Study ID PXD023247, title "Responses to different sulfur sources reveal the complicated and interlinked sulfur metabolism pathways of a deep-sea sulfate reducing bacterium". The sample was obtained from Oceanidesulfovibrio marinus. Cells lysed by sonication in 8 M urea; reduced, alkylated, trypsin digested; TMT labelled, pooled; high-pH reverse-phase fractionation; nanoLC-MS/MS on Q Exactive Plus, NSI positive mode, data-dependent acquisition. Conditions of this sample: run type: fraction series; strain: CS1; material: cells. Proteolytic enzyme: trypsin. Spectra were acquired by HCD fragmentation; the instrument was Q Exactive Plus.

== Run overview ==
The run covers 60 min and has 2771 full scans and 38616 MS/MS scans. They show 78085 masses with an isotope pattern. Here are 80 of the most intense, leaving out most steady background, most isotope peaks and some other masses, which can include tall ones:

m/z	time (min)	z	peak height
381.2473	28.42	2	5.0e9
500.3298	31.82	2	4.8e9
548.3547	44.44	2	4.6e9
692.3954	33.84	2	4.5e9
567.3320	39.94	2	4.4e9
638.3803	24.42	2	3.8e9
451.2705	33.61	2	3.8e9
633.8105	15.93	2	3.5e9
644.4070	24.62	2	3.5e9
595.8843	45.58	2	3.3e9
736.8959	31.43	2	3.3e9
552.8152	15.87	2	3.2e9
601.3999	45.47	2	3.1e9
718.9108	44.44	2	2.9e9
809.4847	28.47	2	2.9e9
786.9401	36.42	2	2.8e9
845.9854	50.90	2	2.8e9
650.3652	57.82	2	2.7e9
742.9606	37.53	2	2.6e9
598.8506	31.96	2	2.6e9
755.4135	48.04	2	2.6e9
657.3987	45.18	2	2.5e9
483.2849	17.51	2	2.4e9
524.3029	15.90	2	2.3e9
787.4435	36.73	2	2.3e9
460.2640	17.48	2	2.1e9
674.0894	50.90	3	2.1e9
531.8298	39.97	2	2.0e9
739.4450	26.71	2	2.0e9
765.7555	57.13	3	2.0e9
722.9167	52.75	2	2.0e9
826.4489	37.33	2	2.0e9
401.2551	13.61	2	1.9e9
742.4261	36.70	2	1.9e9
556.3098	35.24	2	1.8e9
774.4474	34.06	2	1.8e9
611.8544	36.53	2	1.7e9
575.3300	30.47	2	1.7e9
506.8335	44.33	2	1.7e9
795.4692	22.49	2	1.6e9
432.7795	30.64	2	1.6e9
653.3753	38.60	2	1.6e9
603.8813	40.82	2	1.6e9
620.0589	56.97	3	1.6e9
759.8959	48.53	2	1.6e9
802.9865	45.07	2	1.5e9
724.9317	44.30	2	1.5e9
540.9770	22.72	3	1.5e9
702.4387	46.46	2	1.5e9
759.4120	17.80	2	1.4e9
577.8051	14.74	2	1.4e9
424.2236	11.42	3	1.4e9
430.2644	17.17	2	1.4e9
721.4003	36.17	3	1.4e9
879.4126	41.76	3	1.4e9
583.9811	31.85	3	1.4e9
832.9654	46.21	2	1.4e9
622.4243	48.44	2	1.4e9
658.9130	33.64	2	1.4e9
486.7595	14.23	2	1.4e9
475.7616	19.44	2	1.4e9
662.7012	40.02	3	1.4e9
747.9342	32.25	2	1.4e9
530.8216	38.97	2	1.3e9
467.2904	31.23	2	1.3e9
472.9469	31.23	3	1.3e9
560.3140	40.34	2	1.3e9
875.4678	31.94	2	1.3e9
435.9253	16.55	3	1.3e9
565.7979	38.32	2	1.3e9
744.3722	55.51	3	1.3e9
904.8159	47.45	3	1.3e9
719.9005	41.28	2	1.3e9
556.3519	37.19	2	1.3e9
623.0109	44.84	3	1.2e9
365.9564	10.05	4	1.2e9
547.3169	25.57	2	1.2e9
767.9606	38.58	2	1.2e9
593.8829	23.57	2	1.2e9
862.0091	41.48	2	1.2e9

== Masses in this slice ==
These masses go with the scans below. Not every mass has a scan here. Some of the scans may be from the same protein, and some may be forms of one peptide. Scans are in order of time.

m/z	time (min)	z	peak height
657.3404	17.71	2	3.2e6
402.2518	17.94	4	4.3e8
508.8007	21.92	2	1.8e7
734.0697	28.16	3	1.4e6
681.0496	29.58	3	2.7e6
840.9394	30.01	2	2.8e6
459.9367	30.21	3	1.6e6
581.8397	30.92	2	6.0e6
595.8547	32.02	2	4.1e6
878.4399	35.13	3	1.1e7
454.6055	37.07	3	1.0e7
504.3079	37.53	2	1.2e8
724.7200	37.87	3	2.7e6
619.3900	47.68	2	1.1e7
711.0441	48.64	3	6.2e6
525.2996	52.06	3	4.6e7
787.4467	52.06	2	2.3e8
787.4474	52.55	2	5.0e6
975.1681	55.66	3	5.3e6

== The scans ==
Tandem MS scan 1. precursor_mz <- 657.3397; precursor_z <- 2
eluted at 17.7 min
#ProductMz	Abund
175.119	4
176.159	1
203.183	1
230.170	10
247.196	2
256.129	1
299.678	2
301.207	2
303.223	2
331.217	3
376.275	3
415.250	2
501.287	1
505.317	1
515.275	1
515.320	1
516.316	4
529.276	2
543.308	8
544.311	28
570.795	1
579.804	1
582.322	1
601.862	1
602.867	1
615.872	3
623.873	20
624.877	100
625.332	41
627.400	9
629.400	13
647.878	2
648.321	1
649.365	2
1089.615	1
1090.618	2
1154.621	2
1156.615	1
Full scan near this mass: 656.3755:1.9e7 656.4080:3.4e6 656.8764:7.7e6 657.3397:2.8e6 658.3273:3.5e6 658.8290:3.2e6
Shortlist: {"(+229.16)-AAEAM(+15.99)GISYR": "90%"}
From: LysR family transcriptional regulator (DQK91_04885, A0A6P1ZP50)
Peak annotations: tag ion (230.17), y1 (175.12), b1 (301.21), b3 (501.29)

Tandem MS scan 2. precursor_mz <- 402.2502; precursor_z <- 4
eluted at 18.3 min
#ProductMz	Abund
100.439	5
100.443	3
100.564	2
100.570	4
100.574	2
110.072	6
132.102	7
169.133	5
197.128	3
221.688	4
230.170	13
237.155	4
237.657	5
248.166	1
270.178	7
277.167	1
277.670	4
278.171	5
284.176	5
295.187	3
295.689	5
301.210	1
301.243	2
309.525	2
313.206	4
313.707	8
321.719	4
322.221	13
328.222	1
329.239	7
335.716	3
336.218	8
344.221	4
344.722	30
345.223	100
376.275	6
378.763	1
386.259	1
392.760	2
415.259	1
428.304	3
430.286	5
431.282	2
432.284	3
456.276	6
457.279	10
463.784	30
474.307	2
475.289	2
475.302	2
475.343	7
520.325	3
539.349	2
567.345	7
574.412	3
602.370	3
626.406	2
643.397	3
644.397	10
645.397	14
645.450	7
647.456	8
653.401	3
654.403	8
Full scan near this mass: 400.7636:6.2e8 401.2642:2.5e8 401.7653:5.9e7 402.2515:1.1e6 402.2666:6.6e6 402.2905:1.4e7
Shortlist: {"(+229.16)-VTHLPARPEK(+229.16)": "75%"}
From: 2Fe-2S iron-sulfur cluster binding domain-containing protein (E8L03_11880, A0ABX6NH41), if the peptide is right
Peak annotations: y6 2+ (463.78), tag ion (230.17), b3 (567.35), b1 (329.24), imm(H) (110.07), y1 (376.28), b3 2+ (284.18), b2 (430.29), y7 2+ (520.33), y3 (602.37), a1 (301.24), a3 (539.35), y6 3+ (309.53), y5 2+ (415.26)

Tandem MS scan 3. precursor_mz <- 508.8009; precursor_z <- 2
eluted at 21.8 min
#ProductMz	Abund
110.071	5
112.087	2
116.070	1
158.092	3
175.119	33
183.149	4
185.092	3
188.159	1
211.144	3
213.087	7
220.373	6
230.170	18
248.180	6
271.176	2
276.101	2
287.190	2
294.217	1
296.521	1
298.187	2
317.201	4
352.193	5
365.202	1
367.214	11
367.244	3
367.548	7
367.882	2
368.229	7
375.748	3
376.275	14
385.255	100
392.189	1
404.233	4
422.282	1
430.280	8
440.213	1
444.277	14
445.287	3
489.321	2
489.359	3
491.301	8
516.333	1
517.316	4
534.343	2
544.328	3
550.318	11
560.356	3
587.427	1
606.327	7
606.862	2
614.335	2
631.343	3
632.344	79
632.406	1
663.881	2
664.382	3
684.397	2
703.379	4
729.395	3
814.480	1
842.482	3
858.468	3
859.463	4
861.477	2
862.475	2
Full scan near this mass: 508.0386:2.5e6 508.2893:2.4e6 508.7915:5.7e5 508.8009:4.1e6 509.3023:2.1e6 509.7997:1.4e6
Shortlist: {"(+229.16)-SSIDPIR": "98%"}
From: (Fe-S)-binding protein (E8L03_02325, A0ABX6NB67)
Peak annotations: y3 (385.26), b4 (632.34), y1 (175.12), tag ion (230.17), internal-DP (213.09), y3-NH3 (368.23), b3 (517.32), b2 (404.23), internal-PI-CO (183.15), b1 (317.20), y3-H2O (367.24), y1-NH3 (158.09), b5 (729.40), internal-PI (211.14), b6 (842.48), internal-DP-CO (185.09), y2-NH3 (271.18), a3 (489.32), imm(R-NH3) (112.09), b4-H2O (614.34), a6 (814.48)

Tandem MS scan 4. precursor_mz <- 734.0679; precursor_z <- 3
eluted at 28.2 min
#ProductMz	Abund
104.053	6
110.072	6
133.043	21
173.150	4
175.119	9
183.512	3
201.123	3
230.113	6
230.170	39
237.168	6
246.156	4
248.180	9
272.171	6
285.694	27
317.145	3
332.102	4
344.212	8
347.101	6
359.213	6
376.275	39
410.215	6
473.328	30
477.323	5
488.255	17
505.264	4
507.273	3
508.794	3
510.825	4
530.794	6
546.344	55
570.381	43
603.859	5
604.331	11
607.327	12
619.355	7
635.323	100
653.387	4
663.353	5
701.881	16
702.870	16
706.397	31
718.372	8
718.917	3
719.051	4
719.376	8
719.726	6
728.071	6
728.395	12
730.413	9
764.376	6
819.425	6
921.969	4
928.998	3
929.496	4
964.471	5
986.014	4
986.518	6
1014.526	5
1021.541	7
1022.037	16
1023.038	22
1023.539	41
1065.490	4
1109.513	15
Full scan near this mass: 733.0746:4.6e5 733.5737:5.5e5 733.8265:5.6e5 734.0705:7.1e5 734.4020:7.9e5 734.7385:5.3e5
Shortlist: {"(+229.16)-NYQEMVDAGK(+229.16)ETK(+229.16)": "99%"}
From: 2Fe-2S iron-sulfur cluster binding domain-containing protein (E8L03_11880, A0ABX6NH41)
Peak annotations: y6 2+ (546.34), tag ion (230.17), y1 (376.28), b7 (1109.51), prec-NH3 3+ (728.40), b1 (344.21), b4 (764.38), prec-H2O 3+ (728.07), imm(M) (104.05), y7 2+ (603.86), y2 (477.32), y12 2+ isotope (929.50), y8 2+ (653.39), y5 2+ (510.83), y12 2+ (929.00), y9 2+ (718.92), b2 (507.27)
Probable co-eluting peptide: (+229.16)-M(+15.99)QVNTMDC(+57.02)QGC(+57.02)GNC(+57.02)ADIC(+57.02)PPK(+229.16), charge 4, m/z 733.33; its peaks: y2 (473.33), b2 (505.26), y3 (570.38), b3 (604.33), b4 (718.37), y4 (730.41), b5 (819.43), b7 (1065.49)

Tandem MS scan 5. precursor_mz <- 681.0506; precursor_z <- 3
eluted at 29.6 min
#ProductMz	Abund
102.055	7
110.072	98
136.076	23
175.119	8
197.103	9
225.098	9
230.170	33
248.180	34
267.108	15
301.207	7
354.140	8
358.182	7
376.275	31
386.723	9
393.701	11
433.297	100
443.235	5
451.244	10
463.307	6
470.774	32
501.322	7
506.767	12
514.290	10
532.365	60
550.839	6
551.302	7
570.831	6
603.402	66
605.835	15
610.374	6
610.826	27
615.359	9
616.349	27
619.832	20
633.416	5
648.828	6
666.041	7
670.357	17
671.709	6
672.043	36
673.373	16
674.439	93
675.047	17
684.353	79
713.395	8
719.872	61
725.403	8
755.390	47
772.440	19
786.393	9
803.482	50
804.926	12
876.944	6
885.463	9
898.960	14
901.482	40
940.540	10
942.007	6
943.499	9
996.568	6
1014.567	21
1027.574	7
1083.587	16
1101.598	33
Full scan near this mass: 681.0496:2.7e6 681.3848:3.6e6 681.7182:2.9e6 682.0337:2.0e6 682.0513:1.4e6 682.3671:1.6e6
Shortlist: {"(+229.16)-ATVDGVELSHEAAVGK(+229.16)": "99%"}
From: SufD family Fe-S cluster assembly protein (DQK91_11755, A0A6P1ZIQ2)
Peak annotations: y2 (433.30), imm(H) (110.07), y5 (674.44), b11 2+ (684.35), y4 (603.40), b12 2+ (719.87), y3 (532.37), y6 (803.48), b13 2+ (755.39), b7 (901.48), b9 (1101.60), tag ion (230.17), y7 2+ (470.77), y1 (376.28), b4 (616.35), b10-H2O 2+ (610.83), b8 (1014.57), b10 2+ (619.83), b6 (772.44), prec-H2O 3+ (675.05), b5 (673.37), b9-H2O (1083.59), internal-HE (267.11), b14 2+ (804.93), y7 (940.54), y8 2+ (514.29), internal-SH (225.10), internal-SH-CO (197.10), internal-SHE (354.14), y12 2+ (713.40), b1 (301.21), y8 (1027.57), imm(E) (102.06), b3 (501.32), y9 2+ (570.83)

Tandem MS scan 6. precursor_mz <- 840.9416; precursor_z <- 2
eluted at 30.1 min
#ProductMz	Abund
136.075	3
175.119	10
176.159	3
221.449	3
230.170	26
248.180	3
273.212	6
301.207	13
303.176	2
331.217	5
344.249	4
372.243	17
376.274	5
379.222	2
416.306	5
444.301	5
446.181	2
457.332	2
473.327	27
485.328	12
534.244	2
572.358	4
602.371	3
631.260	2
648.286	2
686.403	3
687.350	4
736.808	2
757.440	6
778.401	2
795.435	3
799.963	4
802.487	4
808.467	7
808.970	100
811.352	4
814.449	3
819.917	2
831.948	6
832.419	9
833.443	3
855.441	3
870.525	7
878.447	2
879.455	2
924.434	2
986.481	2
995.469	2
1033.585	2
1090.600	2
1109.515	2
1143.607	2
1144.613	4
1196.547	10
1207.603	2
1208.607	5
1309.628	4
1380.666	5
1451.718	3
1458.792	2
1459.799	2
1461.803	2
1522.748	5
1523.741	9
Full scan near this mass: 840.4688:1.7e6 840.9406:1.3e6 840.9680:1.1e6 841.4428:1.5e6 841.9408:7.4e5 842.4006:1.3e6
Shortlist: {"(+229.16)-AAISNAIYNAC(+57.02)GAR": "99%"}
From: 2Fe-2S iron-sulfur cluster binding domain-containing protein (E8L03_11880, A0ABX6NH41)
Peak annotations: tag ion (230.17), b2 (372.24), b1 (301.21), b3 (485.33), y1 (175.12), y11 (1196.55), prec-NH3 2+ (832.42), b7 (870.53), b6 (757.44), a1 (273.21), y13 (1380.67), a2 (344.25), y12 (1309.63), b4 (572.36), y7 (811.35), b5 (686.40), imm(Y) (136.08), a3 (457.33), y10 (1109.52), y9 (995.47), y6 (648.29), y3 (303.18), y8 (924.43), y5 (534.24), y4-NH3 (446.18), b8 (1033.59), y6-NH3 (631.26)

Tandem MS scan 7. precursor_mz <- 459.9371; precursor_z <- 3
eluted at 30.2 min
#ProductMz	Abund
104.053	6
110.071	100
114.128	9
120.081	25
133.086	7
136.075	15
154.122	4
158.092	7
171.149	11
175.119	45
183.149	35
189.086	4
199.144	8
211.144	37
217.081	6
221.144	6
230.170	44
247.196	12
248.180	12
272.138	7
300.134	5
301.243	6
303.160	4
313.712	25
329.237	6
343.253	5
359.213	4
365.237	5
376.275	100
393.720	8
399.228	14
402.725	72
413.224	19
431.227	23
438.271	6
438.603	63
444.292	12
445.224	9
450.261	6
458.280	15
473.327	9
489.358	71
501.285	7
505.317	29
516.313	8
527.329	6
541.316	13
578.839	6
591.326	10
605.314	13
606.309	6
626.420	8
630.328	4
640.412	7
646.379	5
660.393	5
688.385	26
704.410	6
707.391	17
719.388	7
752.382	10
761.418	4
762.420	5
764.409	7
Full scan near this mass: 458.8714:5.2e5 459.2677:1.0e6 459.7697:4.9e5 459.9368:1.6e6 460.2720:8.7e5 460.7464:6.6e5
Shortlist: {"(+229.16)-VEM(+15.99)FHIK(+229.16)": "99%"}
From: phosphoglycerate mutase (2,3-diphosphoglycerate-dependent) (E8L03_11930, A0ABX6NG47)
Peak annotations: imm(H) (110.07), y1 (376.28), y2 (489.36), prec-CH4SO 3+ (438.60), tag ion (230.17), b4-CH4SO (688.39), imm(F) (120.08), y3 2+ (313.71), b2 (458.28), b3-CH4SO (541.32), b3 (605.31), b4 (752.38), b5 2+ (445.22), y3 (626.42), b1 (329.24), imm(M) (104.05), a1 (301.24)

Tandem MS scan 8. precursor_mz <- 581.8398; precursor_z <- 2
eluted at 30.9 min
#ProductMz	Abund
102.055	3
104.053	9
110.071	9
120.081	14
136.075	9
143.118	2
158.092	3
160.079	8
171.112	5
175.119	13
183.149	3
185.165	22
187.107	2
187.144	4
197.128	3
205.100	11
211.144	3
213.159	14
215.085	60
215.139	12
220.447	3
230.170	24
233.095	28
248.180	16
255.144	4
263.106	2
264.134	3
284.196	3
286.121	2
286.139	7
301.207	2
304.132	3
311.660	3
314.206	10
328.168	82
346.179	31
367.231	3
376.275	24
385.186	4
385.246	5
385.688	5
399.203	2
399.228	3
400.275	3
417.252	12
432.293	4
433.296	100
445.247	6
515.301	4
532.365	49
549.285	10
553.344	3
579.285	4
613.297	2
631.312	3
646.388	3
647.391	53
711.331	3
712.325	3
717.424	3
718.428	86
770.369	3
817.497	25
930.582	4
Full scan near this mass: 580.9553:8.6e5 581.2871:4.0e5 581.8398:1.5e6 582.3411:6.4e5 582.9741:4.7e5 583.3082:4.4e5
Shortlist: {"MTLVADVGK(+229.16)": "99%"}
From: 2Fe-2S iron-sulfur cluster binding domain-containing protein (E8L03_11880, A0ABX6NH41)
Peak annotations: y2 (433.30), y5 (718.43), b3-H2O (328.17), b2-H2O (215.09), y4 (647.39), y3 (532.37), b3 (346.18), b2 (233.10), y6 (817.50), tag ion (230.17), y1 (376.28), internal-LV-CO (185.17), internal-LV (213.16), internal-TL (215.14), a4 (417.25), a2 (205.10), internal-TLV (314.21), imm(M) (104.05), internal-VAD (286.14), b4 (445.25), internal-VA (171.11), internal-TLVA (385.25), y7 (930.58), internal-TL-CO (187.14), internal-TL-H2O (197.13), internal-LVA (284.20), b6 (631.31), internal-VA-CO (143.12), b6-H2O (613.30)

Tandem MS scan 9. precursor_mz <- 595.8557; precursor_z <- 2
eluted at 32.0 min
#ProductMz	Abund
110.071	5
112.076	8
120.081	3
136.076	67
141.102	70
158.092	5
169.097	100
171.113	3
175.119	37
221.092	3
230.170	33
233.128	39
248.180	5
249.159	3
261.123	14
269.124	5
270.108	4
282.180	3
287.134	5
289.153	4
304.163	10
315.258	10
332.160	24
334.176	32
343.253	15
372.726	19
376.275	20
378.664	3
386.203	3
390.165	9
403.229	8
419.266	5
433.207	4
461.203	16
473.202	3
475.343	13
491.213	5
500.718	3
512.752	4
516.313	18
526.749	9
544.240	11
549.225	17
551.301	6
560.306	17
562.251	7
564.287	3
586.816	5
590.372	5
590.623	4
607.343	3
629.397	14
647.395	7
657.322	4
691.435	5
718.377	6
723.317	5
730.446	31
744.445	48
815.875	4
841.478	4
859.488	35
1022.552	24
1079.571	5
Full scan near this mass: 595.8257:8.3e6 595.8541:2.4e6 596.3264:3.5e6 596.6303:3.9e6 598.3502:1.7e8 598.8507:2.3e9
Shortlist: none found

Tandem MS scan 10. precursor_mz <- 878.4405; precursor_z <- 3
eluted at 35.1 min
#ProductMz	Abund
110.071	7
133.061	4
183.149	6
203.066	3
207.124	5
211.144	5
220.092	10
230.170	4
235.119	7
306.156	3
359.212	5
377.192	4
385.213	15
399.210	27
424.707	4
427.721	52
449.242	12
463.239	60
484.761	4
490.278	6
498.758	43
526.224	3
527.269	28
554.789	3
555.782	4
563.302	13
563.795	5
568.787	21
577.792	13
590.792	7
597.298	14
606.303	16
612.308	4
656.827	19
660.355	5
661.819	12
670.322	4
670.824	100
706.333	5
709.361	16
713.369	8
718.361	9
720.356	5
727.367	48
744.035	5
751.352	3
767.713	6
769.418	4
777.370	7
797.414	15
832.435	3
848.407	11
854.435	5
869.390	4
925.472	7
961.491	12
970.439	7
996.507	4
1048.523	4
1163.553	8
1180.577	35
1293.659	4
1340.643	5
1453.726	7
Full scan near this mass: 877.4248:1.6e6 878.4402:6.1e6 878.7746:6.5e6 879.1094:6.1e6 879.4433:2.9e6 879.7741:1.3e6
Shortlist: {"(+229.16)-EFGPHGAAGTGELPLTC(+57.02)PHAAISN": "99%"}
From: 2Fe-2S iron-sulfur cluster binding domain-containing protein (E8L03_11880, A0ABX6NH41)
Peak annotations: b12 2+ (670.82), b7 2+ (463.24), b6 2+ (427.72), b13 2+ (727.37), b8 2+ (498.76), y11 (1180.58), b9 2+ (527.27), b5 2+ (399.21), b10-H2O 2+ (568.79), y7 (709.36), b11 2+ (606.30), b5 (797.41), b11-H2O 2+ (597.30), b10 2+ (577.79), b3 (563.30), b12-H2O 2+ (661.82), y2 (220.09), b13-H2O 2+ (718.36), y11-NH3 (1163.55), imm(H) (110.07), internal-PH (235.12), y9 (970.44), y11 2+ (590.79), b7 (925.47), b13 (1453.73), internal-PHAAI (490.28), internal-LP-CO (183.15), internal-PLTC(+57.02)PH (706.33), internal-LP (211.14), b1 (359.21), internal-PH-CO (207.12), b12 (1340.64), b4 (660.36), b6 (854.44), y6 (612.31), a5 (769.42), y12 (1293.66), y1 (133.06), internal-PHAA (377.19), b8 (996.51), tag ion (230.17), y8 (869.39), b15 2+ (832.44), y2-NH3 (203.07), internal-PHA (306.16)

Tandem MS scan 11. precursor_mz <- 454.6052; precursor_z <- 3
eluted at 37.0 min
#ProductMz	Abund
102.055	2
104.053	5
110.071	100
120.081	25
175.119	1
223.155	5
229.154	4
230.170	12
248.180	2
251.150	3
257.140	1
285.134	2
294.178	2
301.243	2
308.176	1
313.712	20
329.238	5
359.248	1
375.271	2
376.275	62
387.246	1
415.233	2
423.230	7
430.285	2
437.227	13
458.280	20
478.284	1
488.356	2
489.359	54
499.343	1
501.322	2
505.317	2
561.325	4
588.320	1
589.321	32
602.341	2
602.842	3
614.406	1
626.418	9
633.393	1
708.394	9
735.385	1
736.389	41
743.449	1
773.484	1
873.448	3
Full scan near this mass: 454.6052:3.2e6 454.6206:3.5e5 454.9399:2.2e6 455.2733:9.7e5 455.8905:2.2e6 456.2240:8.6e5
Compared with scan 7, the neutral mass is about 16.00 Da lighter. Recurring here: that scan's b1, b2, y1, y2, y3 and y3 2+. Shifted by that mass, divided by the ion's charge: scan 7's b3 to 589.32, b4 to 736.39, b5 2+ to 437.23.
Shortlist: {"(+229.16)-VEMFHIK(+229.16)": "99%"}
From: phosphoglycerate mutase (2,3-diphosphoglycerate-dependent) (E8L03_11930, A0ABX6NG47)
Peak annotations: imm(H) (110.07), y1 (376.28), y2 (489.36), b4 (736.39), b3 (589.32), imm(F) (120.08), y3 2+ (313.71), b2 (458.28), b5 2+ (437.23), tag ion (230.17), y3 (626.42), a4 (708.39), imm(M) (104.05), internal-HI-CO (223.16), b1 (329.24), a3 (561.33), b5 (873.45), internal-HI (251.15), a1 (301.24), imm(E) (102.06), internal-FH (285.13), a2 (430.29), y4 2+ (387.25), y1-NH3 (359.25), y4 (773.48), internal-FH-CO (257.14)

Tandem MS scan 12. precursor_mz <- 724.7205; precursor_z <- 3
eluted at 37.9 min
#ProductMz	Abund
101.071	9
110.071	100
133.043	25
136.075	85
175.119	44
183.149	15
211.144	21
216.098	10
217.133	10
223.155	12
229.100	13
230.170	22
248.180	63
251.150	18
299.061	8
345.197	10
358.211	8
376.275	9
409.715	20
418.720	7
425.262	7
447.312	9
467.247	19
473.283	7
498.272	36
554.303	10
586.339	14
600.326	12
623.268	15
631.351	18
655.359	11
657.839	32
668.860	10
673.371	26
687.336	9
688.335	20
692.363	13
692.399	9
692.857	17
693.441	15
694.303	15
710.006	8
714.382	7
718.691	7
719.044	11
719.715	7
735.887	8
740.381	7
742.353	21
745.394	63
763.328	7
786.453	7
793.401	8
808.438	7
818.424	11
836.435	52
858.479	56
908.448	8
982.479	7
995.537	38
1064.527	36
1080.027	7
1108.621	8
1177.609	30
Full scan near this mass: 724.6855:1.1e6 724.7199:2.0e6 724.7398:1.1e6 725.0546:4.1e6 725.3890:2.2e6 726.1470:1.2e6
Shortlist: {"(+229.16)-DLQSYPMIHLNGTGAVAR": "99%"}
From: SufD family Fe-S cluster assembly protein (DQK91_11755, A0A6P1ZIQ2)
Peak annotations: imm(H) (110.07), imm(Y) (136.08), y8 (745.39), y9 (858.48), b5 (836.44), y1 (175.12), y10 (995.54), b7 (1064.53), y10 2+ (498.27), b9 2+ (657.84), b8 (1177.61), b4 (673.37), tag ion (230.17), y7 (631.35), internal-IH (251.15), b3 (586.34), internal-PM (229.10), internal-IH-CO (223.16), b4-H2O (655.36), b5-H2O (818.42), prec-NH3 3+ (719.04), internal-QS (216.10), b1 (345.20), y13 2+ (668.86), imm(Q) (101.07), y11 (1108.62), b10 2+ (714.38), a5 (808.44), y5 (473.28)

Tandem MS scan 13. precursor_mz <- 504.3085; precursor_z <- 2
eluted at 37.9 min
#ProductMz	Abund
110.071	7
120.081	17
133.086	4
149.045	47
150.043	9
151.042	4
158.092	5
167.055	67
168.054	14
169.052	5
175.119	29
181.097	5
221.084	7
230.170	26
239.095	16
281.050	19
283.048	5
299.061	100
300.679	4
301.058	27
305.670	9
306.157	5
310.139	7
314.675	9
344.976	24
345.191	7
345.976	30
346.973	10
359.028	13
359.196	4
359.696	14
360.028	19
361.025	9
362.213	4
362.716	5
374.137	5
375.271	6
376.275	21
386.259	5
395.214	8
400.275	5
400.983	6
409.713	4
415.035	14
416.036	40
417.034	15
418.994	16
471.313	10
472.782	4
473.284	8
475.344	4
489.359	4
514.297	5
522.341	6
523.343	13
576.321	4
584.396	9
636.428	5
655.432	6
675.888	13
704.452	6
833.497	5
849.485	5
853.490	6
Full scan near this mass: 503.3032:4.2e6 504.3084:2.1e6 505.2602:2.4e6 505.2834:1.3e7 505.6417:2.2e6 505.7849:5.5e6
Shortlist: unidentified

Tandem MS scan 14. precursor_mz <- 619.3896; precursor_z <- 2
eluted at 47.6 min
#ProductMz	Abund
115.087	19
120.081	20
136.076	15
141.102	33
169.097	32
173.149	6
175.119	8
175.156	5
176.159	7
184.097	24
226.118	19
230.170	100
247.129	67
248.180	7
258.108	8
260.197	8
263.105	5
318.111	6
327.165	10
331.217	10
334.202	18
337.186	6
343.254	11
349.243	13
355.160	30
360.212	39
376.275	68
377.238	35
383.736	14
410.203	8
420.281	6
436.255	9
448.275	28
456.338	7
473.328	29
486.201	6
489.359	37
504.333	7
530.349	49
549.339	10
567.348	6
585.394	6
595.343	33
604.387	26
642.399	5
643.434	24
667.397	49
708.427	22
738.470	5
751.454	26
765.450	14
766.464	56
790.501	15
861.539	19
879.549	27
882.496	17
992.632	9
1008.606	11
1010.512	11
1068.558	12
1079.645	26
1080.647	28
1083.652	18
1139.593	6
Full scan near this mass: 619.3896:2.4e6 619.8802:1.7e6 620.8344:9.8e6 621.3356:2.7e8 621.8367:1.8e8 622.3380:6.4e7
Shortlist: {"(+229.16)-LGVHEPK(+229.16)": "85%"}
From: (Fe-S)-binding protein (E8L03_02325, A0ABX6NB67)
Peak annotations: tag ion (230.17), y1 (376.28), y2 (473.33), b5 (765.45), b1 (343.25)

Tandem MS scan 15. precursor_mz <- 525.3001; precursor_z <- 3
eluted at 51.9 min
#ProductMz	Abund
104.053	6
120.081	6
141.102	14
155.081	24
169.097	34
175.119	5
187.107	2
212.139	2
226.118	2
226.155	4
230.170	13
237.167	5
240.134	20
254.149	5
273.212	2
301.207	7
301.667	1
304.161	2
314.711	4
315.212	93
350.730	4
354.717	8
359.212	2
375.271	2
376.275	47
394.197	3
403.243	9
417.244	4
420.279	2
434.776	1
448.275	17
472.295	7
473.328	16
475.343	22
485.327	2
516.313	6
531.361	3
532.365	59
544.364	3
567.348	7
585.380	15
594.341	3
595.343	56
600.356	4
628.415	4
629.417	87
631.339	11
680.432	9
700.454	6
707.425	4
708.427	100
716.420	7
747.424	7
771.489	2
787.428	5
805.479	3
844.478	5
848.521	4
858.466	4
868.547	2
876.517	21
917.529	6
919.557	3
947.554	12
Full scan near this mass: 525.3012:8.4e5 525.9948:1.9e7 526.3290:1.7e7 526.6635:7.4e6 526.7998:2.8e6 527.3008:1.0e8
Shortlist: {"(+229.16)-ELLMAGVDVLER": "90%"}
From: SufD family Fe-S cluster assembly protein (DQK91_11755, A0A6P1ZIQ2)
Peak annotations: b3 (585.38), tag ion (230.17), y5 (631.34), b4 (716.42), b2 (472.30), imm(M) (104.05), y4 (516.31), y7 (787.43), y1 (175.12), b6 (844.48), y8 (858.47), y3 (417.24), b1 (359.21), y2 (304.16)
Probable co-eluting peptide: (+229.16)-AFFLPAAPGVK(+229.16), charge 3, m/z 525.99; its peaks: y1 (376.28), b2 (448.28), y2 (475.34), y3 (532.37), b3 (595.34), y4 (629.42), y5 (700.45), b4 (708.43), y6 (771.49), b5 (805.48), y7 (868.55), b6 (876.52), b7 (947.55)

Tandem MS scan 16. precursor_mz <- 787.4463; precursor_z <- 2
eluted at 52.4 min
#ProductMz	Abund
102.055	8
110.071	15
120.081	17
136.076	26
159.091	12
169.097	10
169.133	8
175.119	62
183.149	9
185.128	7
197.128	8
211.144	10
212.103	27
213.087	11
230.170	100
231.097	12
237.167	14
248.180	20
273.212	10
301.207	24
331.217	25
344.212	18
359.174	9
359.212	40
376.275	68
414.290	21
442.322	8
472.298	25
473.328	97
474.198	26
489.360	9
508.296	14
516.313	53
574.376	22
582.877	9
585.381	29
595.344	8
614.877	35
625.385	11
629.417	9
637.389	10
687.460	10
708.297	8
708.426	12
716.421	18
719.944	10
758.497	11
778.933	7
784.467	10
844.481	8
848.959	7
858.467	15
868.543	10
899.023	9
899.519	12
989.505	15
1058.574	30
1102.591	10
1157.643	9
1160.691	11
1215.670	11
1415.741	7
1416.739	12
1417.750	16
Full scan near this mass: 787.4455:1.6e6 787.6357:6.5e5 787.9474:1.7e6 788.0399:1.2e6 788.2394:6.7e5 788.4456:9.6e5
Same neutral mass as scan 15, at another charge and at about the same time. The peaks in common include scan 15's b1, b2, b3, b4, b6, y1, y4 and y8.
Shortlist: {"(+229.16)-ELLMAGVDVLER": "99%"}
From: SufD family Fe-S cluster assembly protein (DQK91_11755, A0A6P1ZIQ2)
Peak annotations: tag ion (230.17), y1 (175.12), y4 (516.31), b1 (359.21), b8 (1058.57), b3 (585.38), b2 (472.30), a1 (331.22), b4 (716.42), y8 (858.47), y9 (989.51), y11 (1215.67), y10 (1102.59), b9 (1157.64), internal-MAGV (359.17), imm(E) (102.06), b6 (844.48), prec-NH3 2+ (778.93)
Probable co-eluting peptide: (+229.16)-NPALVM(+15.99)K(+229.16)PIETQTETEVPNFDYAIALTPK(+229.16), charge 5, m/z 787.64; its peaks: y1 (376.28), y2 (473.33), y3 (574.38), b4 (625.39), y4 (687.46), y5 (758.50)

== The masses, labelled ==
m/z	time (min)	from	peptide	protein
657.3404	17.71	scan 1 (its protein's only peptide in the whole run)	(+229.16)-AAEAM(+15.99)GISYR	LysR family transcriptional regulator (A0A6P1ZP50) (rests on one peptide)
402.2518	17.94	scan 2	(+229.16)-VTHLPARPEK(+229.16) (uncertain)	2Fe-2S iron-sulfur cluster binding domain-containing protein (A0ABX6NH41), if the peptide is right
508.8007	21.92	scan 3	(+229.16)-SSIDPIR	(Fe-S)-binding protein (A0ABX6NB67)
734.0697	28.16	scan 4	(+229.16)-NYQEMVDAGK(+229.16)ETK(+229.16)	2Fe-2S iron-sulfur cluster binding domain-containing protein (A0ABX6NH41)
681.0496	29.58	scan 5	(+229.16)-ATVDGVELSHEAAVGK(+229.16)	SufD family Fe-S cluster assembly protein (A0A6P1ZIQ2)
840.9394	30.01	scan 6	(+229.16)-AAISNAIYNAC(+57.02)GAR	2Fe-2S iron-sulfur cluster binding domain-containing protein (A0ABX6NH41)
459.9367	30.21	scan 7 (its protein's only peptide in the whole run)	(+229.16)-VEM(+15.99)FHIK(+229.16)	phosphoglycerate mutase (2,3-diphosphoglycerate-dependent) (A0ABX6NG47) (rests on one peptide)
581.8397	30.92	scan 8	MTLVADVGK(+229.16)	2Fe-2S iron-sulfur cluster binding domain-containing protein (A0ABX6NH41)
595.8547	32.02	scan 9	unassigned	-
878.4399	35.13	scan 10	(+229.16)-EFGPHGAAGTGELPLTC(+57.02)PHAAISN	2Fe-2S iron-sulfur cluster binding domain-containing protein (A0ABX6NH41)
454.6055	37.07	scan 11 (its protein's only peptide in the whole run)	(+229.16)-VEMFHIK(+229.16)	phosphoglycerate mutase (2,3-diphosphoglycerate-dependent) (A0ABX6NG47) (rests on one peptide)
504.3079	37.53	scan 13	unassigned	-
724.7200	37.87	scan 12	(+229.16)-DLQSYPMIHLNGTGAVAR	SufD family Fe-S cluster assembly protein (A0A6P1ZIQ2)
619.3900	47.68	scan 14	(+229.16)-LGVHEPK(+229.16)	(Fe-S)-binding protein (A0ABX6NB67)
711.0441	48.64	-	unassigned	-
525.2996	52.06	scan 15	(+229.16)-ELLMAGVDVLER	SufD family Fe-S cluster assembly protein (A0A6P1ZIQ2)
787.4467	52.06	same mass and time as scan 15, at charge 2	(+229.16)-ELLMAGVDVLER	SufD family Fe-S cluster assembly protein (A0A6P1ZIQ2)
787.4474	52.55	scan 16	(+229.16)-ELLMAGVDVLER	SufD family Fe-S cluster assembly protein (A0A6P1ZIQ2)
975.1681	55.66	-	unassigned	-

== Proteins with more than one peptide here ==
- Scans 3 and 14: 2 peptides of (Fe-S)-binding protein (E8L03_02325, A0ABX6NB67). These scans cover residues 2-8 and 269-275 of its 374 residues.
- Scans 4, 6, 8 and 10: 4 peptides of 2Fe-2S iron-sulfur cluster binding domain-containing protein (E8L03_11880, A0ABX6NH41). These scans cover residues 728-740, 789-797 and 858-890 of its 907 residues. Scan 2 may belong here too.
- Scans 5, 12, 15 and 16: 3 peptides of SufD family Fe-S cluster assembly protein (DQK91_11755, A0A6P1ZIQ2). These scans cover residues 35-46, 223-240 and 318-333 of its 388 residues.